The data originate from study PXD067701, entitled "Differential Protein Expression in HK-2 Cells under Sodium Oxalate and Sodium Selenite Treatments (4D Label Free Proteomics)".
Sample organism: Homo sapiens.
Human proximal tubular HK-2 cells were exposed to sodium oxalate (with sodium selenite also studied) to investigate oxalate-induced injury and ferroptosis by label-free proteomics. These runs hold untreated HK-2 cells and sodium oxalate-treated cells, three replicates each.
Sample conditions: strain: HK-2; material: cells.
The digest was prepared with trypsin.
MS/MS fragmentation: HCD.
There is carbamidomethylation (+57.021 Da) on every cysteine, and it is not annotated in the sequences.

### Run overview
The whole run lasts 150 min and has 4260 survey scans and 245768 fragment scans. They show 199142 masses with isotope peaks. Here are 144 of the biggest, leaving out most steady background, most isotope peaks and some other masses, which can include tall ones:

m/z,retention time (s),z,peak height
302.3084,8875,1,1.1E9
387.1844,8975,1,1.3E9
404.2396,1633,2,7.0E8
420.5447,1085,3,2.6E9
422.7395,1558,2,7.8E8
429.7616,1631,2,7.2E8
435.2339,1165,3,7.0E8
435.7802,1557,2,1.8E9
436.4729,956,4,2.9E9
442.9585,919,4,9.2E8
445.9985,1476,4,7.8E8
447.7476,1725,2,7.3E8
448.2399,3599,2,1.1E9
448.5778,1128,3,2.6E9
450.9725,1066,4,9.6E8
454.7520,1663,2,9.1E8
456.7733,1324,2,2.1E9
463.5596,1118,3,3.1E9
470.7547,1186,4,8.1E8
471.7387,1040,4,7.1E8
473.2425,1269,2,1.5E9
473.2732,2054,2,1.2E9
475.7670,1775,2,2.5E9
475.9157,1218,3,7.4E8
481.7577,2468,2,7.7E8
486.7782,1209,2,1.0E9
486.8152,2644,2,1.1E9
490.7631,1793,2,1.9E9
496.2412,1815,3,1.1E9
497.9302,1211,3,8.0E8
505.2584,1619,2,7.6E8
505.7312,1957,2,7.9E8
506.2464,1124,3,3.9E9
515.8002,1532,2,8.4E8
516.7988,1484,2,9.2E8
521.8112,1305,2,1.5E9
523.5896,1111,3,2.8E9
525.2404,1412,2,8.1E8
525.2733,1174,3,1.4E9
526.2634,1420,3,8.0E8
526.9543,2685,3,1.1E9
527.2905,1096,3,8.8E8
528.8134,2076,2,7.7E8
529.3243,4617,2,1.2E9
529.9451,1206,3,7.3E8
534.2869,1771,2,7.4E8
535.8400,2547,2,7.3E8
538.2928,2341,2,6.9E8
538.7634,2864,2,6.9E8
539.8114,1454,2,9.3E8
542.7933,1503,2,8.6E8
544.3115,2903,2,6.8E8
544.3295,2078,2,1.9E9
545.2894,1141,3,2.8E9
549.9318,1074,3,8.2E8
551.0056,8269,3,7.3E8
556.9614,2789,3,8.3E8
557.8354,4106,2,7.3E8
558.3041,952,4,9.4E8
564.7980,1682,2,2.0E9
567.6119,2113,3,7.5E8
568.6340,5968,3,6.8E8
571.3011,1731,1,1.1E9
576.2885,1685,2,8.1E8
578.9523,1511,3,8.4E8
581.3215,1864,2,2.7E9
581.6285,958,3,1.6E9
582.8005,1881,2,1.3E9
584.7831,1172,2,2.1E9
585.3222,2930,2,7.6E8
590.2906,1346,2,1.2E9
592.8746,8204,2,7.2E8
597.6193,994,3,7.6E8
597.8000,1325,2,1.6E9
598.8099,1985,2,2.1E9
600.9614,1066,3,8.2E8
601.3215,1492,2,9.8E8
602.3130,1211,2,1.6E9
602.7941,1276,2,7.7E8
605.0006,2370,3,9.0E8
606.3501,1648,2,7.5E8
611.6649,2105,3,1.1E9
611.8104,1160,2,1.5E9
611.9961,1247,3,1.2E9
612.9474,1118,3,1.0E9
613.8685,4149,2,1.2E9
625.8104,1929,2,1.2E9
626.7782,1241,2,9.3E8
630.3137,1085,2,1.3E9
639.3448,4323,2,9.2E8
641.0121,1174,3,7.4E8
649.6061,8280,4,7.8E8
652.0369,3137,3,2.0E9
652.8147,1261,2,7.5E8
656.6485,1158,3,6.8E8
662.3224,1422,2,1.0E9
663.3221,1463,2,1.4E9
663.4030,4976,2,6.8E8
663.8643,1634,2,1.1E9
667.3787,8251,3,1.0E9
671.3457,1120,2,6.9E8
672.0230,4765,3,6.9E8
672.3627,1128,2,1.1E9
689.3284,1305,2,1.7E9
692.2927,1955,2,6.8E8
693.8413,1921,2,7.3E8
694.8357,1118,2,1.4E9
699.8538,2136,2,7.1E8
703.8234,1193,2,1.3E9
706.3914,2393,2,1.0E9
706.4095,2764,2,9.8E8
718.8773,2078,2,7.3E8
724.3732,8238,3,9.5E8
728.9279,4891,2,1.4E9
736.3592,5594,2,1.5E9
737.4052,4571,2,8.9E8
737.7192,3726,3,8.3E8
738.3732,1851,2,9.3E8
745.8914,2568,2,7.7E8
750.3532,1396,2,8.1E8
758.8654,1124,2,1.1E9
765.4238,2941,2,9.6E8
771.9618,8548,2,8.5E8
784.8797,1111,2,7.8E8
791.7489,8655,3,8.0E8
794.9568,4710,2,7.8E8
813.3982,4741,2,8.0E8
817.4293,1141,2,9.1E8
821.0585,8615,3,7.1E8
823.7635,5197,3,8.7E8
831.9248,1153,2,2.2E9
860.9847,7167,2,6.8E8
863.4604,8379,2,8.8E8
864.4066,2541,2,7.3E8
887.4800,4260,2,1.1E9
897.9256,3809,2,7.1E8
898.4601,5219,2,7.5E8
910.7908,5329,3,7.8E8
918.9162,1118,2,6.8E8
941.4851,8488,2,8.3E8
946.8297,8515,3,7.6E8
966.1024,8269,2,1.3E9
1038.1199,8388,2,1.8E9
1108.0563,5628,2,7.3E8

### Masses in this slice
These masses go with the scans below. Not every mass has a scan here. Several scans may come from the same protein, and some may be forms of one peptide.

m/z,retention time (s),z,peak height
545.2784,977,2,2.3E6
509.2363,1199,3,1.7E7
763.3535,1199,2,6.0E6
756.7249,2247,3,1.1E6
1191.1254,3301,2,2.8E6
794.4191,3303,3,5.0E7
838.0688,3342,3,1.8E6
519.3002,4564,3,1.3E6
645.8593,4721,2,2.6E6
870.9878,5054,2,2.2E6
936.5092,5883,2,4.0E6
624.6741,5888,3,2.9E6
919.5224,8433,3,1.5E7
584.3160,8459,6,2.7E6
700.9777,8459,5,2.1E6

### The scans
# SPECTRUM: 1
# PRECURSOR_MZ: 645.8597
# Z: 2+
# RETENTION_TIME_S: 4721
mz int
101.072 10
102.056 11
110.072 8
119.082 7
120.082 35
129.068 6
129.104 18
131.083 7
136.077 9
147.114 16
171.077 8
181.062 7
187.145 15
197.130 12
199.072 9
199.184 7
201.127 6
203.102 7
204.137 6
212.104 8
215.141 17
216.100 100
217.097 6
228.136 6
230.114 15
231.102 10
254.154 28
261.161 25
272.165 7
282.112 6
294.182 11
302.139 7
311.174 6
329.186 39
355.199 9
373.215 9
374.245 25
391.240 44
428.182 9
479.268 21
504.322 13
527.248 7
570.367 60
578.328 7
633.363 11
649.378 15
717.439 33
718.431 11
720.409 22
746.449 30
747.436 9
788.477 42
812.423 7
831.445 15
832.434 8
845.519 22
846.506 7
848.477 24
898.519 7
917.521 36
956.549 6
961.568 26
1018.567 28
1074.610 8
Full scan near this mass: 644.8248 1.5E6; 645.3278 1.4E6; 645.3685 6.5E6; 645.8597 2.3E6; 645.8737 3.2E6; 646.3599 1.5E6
Fragment annotation:
  147.114 y(1)
  294.182 y(2)
  391.240 y(3)
  504.322 y(4)
  633.363 y(5)
  746.449 y(6)
  845.519 y(7)
  129.104 y(1)-H2O
  956.549 y(8)-NH3
  199.072 b(2)-H2O
  428.182 b(4)-H2O
  527.248 b(5)-H2O
  102.056 a(1)
  311.174 TQV-H2O internal
  329.186 TQV internal
  101.072 Imm-Q
  120.082 Imm-F
Likeliest peptide: ESTQVLELPFK [99%]
Protein: Antithrombin-III (SERPINC1, P41361, Bos taurus), a common contaminant

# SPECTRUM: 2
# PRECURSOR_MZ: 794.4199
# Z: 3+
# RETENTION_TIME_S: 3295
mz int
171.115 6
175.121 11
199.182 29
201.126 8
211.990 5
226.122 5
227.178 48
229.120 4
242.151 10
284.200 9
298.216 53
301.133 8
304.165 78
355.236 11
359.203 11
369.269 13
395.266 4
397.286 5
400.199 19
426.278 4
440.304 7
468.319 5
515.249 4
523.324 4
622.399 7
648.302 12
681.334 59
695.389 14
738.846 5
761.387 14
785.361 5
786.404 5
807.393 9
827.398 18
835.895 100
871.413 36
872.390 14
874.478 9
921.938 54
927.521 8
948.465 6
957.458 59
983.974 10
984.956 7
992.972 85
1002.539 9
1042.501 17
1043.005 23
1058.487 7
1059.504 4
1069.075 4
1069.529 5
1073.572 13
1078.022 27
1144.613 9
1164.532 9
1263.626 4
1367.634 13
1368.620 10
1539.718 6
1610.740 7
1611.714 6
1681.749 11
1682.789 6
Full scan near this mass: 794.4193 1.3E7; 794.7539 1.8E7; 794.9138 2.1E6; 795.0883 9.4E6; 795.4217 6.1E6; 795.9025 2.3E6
Fragment annotation:
  175.121 y(1)
  304.165 y(2)
  681.334 y(11)^2
  738.846 y(12)^2
  835.895 y(14)^2
  871.413 y(15)^2
  921.938 y(16)^2
  957.458 y(17)^2
  992.972 y(18)^2
  1042.501 y(19)^2
  1078.022 y(20)^2
  227.178 b(2)
  298.216 b(3)
  397.286 b(4)
  468.319 b(5)
  648.302 y(5)-NH3
  827.398 y(14)-NH3^2
  948.465 y(17)-H2O^2
  983.974 y(18)-H2O^2
  1069.529 y(20)-NH3^2
  622.399 b(7)-H2O
  199.182 a(2)
  171.115 AV internal
  201.126 EV-CO internal
  229.120 EV internal
  242.151 AVA internal
  284.200 LAV internal
  355.236 LAVA internal
  1043.005 y(19)^2 M+1
Likeliest peptide: LLAVAATAPPDAPNREEVFDER [99%]
Protein: Vinculin (VCL, P18206)

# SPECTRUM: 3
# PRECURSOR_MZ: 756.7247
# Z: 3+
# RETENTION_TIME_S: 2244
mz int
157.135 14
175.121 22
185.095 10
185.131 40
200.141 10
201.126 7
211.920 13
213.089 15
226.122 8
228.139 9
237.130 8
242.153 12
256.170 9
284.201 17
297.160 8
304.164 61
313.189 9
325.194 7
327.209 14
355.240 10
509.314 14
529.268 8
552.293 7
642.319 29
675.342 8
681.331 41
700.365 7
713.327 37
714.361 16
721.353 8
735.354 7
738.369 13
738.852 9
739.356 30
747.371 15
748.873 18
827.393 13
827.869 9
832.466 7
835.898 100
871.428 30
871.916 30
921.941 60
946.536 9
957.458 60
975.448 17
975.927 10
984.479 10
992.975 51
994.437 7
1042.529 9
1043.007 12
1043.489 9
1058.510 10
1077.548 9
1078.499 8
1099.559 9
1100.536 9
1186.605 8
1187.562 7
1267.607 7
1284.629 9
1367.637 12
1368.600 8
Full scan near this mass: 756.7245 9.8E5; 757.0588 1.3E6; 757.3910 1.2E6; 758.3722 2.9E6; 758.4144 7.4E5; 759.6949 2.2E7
Against scan 2, this peptide measures about 113.09 Da lighter. Shared peaks include that scan's y(2), y(11)^2, y(12)^2, y(14)^2, y(15)^2, y(16)^2, y(17)^2 and y(18)^2. Shifted by that mass: that scan's b(3) to 185.131 (b(2) here), b(4) to 284.201 (b(3) here), b(5) to 355.240 (b(4) here).
Fragment annotation:
  175.121 y(1)
  304.164 y(2)
  681.331 y(11)^2
  738.852 y(12)^2
  835.898 y(14)^2
  871.428 y(15)^2
  921.941 y(16)^2
  957.458 y(17)^2
  992.975 y(18)^2
  1042.529 y(19)^2
  185.131 b(2)
  284.201 b(3)
  355.240 b(4)
  827.393 y(14)-NH3^2
  984.479 y(18)-NH3^2
  509.314 b(6)-H2O
  157.135 a(2)
  185.095 PD-CO internal
  213.089 PD internal
  242.153 AVA internal
  313.189 AVAA internal
Likeliest peptide: LAVAATAPPDAPNREEVFDER [99%]
Protein: Vinculin (VCL, P18206)

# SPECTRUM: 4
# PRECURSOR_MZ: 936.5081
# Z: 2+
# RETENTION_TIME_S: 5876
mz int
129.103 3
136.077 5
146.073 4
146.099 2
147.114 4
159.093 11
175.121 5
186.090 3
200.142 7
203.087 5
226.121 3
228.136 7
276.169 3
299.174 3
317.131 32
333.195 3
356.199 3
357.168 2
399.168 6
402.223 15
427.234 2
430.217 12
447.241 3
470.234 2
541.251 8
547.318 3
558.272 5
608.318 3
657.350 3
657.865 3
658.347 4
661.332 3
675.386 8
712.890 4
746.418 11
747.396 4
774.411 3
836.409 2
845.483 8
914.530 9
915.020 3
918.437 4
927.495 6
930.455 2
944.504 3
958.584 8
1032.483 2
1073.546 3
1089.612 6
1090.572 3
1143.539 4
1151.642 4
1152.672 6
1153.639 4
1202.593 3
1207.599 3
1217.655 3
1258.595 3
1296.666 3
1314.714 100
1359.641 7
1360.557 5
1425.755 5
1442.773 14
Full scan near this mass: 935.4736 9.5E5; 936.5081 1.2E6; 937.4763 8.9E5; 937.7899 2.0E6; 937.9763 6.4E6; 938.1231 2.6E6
Fragment annotation:
  175.121 y(1)
  547.318 y(5)
  675.386 y(7)
  746.418 y(8)
  845.483 y(9)
  958.584 y(10)
  1089.612 y(11)
  1217.655 y(12)
  1314.714 y(13)
  657.865 y(13)^2
  1442.773 y(14)
  203.087 b(2)
  317.131 b(3)
  430.217 b(4)
  558.272 b(5)
  658.347 y(7)-NH3
  1425.755 y(14)-NH3
  712.890 y(14)-H2O^2
  541.251 b(5)-NH3
  927.495 p-H2O^2
  186.090 AN internal
  200.142 NI-CO internal
  226.121 QP internal
  228.136 NI internal
  299.174 ANI internal
  427.234 ANIQ internal
Likeliest peptide: MANIQPQMLVAGATSIAR [99%]
Protein: Vinculin (VCL, P18206)

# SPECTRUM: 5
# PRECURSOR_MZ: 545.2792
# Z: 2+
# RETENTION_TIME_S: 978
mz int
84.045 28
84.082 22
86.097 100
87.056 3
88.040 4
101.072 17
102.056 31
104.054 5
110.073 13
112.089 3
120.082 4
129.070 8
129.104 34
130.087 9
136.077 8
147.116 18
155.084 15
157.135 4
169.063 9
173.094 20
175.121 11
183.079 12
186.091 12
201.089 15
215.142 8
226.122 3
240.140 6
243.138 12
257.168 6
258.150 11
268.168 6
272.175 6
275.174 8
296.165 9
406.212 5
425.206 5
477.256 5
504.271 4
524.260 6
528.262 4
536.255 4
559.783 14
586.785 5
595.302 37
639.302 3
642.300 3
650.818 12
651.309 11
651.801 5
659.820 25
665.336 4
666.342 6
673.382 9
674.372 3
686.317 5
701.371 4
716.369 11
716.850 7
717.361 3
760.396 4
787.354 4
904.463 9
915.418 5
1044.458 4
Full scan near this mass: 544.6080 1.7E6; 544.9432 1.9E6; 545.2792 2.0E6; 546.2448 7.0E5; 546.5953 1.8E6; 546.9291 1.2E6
Fragment annotation:
  147.116 y(1)
  275.174 y(2)
  406.212 y(3)
  477.256 y(4)
  673.382 y(6)
  760.396 y(7)
  904.463 y(9)
  186.091 b(2)
  129.104 y(1)-H2O
  130.087 y(1)-NH3
  258.150 y(2)-NH3
  169.063 b(2)-NH3
  84.045 Imm-Q-NH3
  84.082 Imm-K-NH3
  101.072 Imm-Q
  104.054 Imm-M
Likeliest peptide: GQGSSPVAMQK [90%]
Protein: Vinculin (VCL, P18206)

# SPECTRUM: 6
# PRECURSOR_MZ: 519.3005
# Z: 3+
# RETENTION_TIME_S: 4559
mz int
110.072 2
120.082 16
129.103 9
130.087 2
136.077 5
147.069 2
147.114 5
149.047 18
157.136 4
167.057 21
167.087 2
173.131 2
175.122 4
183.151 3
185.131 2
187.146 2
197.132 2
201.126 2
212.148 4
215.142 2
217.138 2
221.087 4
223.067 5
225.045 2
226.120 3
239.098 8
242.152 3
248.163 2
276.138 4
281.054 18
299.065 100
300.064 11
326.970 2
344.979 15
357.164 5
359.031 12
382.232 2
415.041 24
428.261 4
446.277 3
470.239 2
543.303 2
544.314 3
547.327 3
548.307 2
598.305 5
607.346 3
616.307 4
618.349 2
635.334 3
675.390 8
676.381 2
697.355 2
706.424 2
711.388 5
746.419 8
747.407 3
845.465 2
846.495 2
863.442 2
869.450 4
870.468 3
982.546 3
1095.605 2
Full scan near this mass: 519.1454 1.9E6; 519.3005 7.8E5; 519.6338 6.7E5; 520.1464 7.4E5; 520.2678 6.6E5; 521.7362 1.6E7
Compared with scan 4, this peptide measures about 316.12 Da lighter. Recurring here: that scan's y(1), y(5), y(7) and y(8). Shifted by that mass: scan 4's b(5) to 242.152 (b(2) here).
Fragment annotation:
  175.122 y(1)
  446.277 y(4)
  547.327 y(5)
  618.349 y(6)
  675.390 y(7)
  746.419 y(8)
  242.152 b(2)
  598.305 b(5)
  711.388 b(6)
  428.261 y(4)-H2O
Likeliest peptide: IQPQMLVAGATSIAR [90%]
Protein: Vinculin (VCL, P18206)

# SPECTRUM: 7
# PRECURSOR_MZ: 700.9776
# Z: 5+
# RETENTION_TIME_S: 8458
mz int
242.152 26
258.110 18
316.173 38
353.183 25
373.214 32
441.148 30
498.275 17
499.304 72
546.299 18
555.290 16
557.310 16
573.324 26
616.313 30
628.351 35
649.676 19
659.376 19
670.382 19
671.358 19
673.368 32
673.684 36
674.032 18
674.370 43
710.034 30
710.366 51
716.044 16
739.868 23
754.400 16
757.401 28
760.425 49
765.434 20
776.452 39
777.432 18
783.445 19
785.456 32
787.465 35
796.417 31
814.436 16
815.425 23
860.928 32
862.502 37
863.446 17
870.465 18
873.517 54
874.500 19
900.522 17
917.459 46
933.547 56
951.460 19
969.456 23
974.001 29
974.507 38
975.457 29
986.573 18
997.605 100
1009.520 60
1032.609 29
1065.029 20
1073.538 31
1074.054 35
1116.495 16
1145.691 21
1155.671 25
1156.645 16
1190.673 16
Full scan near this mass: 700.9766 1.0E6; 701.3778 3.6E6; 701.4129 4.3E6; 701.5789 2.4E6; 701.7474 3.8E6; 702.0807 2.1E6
Fragment annotation:
  739.868 y(12)^2
  860.928 y(14)^2
  917.459 y(15)^2
  974.001 y(16)^2
  649.676 y(16)^3
  1009.520 y(17)^2
  1073.538 y(18)^2
  716.044 y(18)^3
  863.446 y(22)^3
  316.173 b(3)
  557.310 b(5)
  814.436 b(8)
  1065.029 y(18)-NH3^2
  974.507 y(16)^2 M+1
Likeliest peptide: MALIQLGSVEEAIQALIELHNHDLGENHHLR [90%]
Protein: Polypyrimidine tract-binding protein 3 (PTBP3, O95758)

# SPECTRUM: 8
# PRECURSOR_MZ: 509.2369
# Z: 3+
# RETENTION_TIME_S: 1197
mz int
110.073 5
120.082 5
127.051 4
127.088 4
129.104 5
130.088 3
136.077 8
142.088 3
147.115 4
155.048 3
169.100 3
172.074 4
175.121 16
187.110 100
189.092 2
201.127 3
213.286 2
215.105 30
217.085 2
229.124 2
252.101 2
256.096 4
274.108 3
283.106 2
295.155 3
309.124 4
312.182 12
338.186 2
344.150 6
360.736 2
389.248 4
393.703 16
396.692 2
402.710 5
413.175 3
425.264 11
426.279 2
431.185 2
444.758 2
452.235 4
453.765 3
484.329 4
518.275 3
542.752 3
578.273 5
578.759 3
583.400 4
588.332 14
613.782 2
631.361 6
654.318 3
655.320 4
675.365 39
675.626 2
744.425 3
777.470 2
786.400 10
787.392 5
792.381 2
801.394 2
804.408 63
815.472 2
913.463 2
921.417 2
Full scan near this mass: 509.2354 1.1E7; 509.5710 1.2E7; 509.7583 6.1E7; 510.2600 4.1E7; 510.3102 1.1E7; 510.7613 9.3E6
Fragment annotation:
  147.115 y(1)
  655.320 y(5)
  792.381 y(6)
  396.692 y(6)^2
  921.417 y(7)
  542.752 y(8)^2
  578.273 y(9)^2
  613.782 y(10)^2
  172.074 b(2)
  129.104 y(1)-H2O
  130.088 y(1)-NH3
  155.048 b(2)-NH3
  283.106 b(3)-NH3
  110.073 Imm-H
  120.082 Imm-F
  136.077 Imm-Y
Likeliest peptide: GNQAAYEHFETMK [90%]
Protein: Vinculin (VCL, P18206)

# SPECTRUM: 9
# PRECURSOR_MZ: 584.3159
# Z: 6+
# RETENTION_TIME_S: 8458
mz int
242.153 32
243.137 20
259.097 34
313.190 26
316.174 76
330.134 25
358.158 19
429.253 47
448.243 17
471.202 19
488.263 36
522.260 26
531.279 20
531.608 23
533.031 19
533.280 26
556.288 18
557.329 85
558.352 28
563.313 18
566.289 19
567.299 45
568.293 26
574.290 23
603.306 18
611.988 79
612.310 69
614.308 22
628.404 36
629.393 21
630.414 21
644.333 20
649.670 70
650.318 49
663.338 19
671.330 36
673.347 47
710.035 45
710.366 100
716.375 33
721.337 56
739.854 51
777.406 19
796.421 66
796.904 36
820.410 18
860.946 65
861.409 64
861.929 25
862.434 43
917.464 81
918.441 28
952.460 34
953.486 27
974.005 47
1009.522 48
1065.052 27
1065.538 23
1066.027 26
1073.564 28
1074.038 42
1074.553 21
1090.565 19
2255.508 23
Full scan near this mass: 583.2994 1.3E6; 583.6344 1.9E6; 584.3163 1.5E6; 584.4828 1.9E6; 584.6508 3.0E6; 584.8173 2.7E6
Same neutral mass as scan 7, at another charge and at about the same time. The peaks in common include scan 7's b(3), y(12)^2, y(15)^2, y(16)^2, y(16)^3 and y(17)^2.
Fragment annotation:
  862.434 y(7)
  488.263 y(8)^2
  614.308 y(10)^2
  671.330 y(11)^2
  739.854 y(12)^2
  574.290 y(14)^3
  917.464 y(15)^2
  974.005 y(16)^2
  649.670 y(16)^3
  1009.522 y(17)^2
  673.347 y(17)^3
  1073.564 y(18)^2
  777.406 y(20)^3
  820.410 y(21)^3
  316.174 b(3)
  429.253 b(4)
  1065.052 y(18)-NH3^2
  313.190 AIQ internal
  330.134 EEA internal
Likeliest peptide: MALIQLGSVEEAIQALIELHNHDLGENHHLR [90%]
Protein: Polypyrimidine tract-binding protein 3 (PTBP3, O95758)

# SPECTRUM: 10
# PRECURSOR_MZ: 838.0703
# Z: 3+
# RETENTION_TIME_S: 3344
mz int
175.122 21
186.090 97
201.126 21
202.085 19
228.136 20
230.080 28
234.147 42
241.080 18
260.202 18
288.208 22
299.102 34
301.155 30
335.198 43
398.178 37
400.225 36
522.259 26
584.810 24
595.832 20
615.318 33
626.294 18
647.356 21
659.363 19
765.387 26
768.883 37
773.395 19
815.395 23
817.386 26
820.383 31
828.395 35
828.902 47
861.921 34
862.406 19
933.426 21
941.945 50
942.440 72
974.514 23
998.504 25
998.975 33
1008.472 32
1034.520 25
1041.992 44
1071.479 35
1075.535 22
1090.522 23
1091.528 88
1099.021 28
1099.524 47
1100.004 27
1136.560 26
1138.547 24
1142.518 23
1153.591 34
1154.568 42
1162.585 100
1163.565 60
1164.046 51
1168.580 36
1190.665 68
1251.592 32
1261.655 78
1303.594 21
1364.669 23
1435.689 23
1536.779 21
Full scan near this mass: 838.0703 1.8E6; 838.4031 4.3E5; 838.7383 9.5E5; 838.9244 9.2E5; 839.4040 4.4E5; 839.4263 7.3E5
Fragment annotation:
  234.147 y(2)
  335.198 y(3)
  765.387 y(7)
  1008.472 y(9)
  1136.560 y(10)
  1251.592 y(11)
  626.294 y(11)^2
  1364.669 y(12)
  1435.689 y(13)
  1536.779 y(14)
  768.883 y(14)^2
  861.921 y(15)^2
  941.945 y(16)^2
  1041.992 y(18)^2
  1099.021 y(19)^2
  186.090 b(2)
  933.426 y(16)-NH3^2
  1090.522 y(19)-NH3^2
  942.440 y(16)^2 M+1
  1099.524 y(19)^2 M+1
Likeliest peptide: GQENSLCWTALDKNEGEMITSK selected as M+1 [95%]
Protein: 5'-3' exoribonuclease 1 (XRN1, Q8IZH2)

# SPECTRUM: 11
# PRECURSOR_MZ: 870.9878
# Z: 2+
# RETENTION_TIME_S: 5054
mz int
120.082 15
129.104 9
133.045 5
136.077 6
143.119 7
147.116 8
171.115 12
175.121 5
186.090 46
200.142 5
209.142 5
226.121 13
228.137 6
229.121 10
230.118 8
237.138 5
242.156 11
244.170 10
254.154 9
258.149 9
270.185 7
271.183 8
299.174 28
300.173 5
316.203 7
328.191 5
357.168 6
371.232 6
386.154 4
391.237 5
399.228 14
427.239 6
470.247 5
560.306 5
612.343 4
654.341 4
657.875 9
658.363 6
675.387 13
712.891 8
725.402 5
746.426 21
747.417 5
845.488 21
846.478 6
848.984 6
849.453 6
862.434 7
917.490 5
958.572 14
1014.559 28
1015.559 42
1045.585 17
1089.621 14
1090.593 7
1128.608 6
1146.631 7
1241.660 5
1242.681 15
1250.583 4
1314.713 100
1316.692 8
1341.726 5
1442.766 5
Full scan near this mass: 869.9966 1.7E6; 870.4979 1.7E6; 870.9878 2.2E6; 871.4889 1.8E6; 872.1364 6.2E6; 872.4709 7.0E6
Compared with scan 4, this peptide measures about 131.04 Da lighter. The peaks in common include that scan's y(1), y(7), y(8), y(9), y(10), y(11), y(13) and y(13)^2. Moved by the same mass: that scan's b(3) to 186.090 (b(2) here), b(4) to 299.174 (b(3) here), b(5) to 427.239 (b(4) here).
Fragment annotation:
  175.121 y(1)
  675.387 y(7)
  746.426 y(8)
  845.488 y(9)
  958.572 y(10)
  1089.621 y(11)
  1314.713 y(13)
  657.875 y(13)^2
  186.090 b(2)
  299.174 b(3)
  427.239 b(4)
  658.363 y(7)-NH3
  712.891 y(14)-H2O^2
  271.183 a(3)
  143.119 VA-CO internal
  171.115 VA internal
  200.142 NI-CO internal
  226.121 QP internal
  228.137 NI internal
  230.118 GAT internal
  470.247 PQML internal
Likeliest peptide: ANIQPQMLVAGATSIAR [99%]
Protein: Vinculin (VCL, P18206)

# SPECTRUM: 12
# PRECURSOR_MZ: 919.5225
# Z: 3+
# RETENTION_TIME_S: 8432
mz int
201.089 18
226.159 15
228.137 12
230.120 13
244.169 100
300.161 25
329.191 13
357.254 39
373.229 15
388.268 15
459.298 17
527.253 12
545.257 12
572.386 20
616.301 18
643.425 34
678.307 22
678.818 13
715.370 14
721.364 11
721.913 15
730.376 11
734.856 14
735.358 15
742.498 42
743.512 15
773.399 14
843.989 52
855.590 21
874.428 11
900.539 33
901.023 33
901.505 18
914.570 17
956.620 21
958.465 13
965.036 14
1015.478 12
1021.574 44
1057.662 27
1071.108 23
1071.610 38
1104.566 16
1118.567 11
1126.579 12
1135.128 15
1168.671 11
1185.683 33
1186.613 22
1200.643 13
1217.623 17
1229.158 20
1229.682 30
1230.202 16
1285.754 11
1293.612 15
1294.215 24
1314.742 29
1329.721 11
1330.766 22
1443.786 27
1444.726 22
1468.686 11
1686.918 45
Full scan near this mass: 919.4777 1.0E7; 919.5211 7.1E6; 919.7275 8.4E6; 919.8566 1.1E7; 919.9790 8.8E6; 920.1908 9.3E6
Fragment annotation:
  244.169 y(2)
  357.254 y(3)
  914.570 y(8)
  1314.742 y(12)
  721.913 y(13)^2
  1686.918 y(15)
  843.989 y(15)^2
  900.539 y(16)^2
  965.036 y(17)^2
  1021.574 y(18)^2
  1071.108 y(19)^2
  1135.128 y(20)^2
  1185.683 y(21)^2
  300.161 b(3)
  616.301 b(6)
  715.370 b(7)
  1200.643 b(22)^2
  226.159 y(2)-H2O
  1071.610 y(19)^2 M+1
Likeliest peptide: VAESTQVLELPFKGDDITMVLILPK [99%]
Protein: Antithrombin-III (SERPINC1, P41361, Bos taurus), a common contaminant

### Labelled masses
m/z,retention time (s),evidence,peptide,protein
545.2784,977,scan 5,GQGSSPVAMQK,VCL
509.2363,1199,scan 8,GNQAAYEHFETMK,VCL
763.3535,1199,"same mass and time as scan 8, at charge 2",GNQAAYEHFETMK,VCL
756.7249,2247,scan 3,LAVAATAPPDAPNREEVFDER,VCL
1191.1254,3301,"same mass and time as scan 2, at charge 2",LLAVAATAPPDAPNREEVFDER,VCL
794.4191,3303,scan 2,LLAVAATAPPDAPNREEVFDER,VCL
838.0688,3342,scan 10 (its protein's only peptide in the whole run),GQENSLCWTALDKNEGEMITSK selected as M+1,XRN1 (rests on one peptide)
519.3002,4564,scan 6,IQPQMLVAGATSIAR,VCL
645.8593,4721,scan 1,ESTQVLELPFK,"SERPINC1 of Bos taurus, a contaminant"
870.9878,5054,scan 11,ANIQPQMLVAGATSIAR,VCL
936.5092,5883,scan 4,MANIQPQMLVAGATSIAR,VCL
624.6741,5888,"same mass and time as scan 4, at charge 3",MANIQPQMLVAGATSIAR,VCL
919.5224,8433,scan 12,VAESTQVLELPFKGDDITMVLILPK,"SERPINC1 of Bos taurus, a contaminant"
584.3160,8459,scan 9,MALIQLGSVEEAIQALIELHNHDLGENHHLR,PTBP3
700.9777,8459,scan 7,MALIQLGSVEEAIQALIELHNHDLGENHHLR,PTBP3

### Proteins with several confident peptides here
- Scans 1 and 12: 2 peptides of Antithrombin-III (SERPINC1, P41361, Bos taurus), a common contaminant. These scans cover residues 296-320 of its 465 residues.
- Scans 2, 3, 4, 5, 6, 8 and 11: 7 peptides of Vinculin (VCL, P18206). These scans cover residues 342-352, 608-629, 687-699 and 741-758 of its 1134 residues.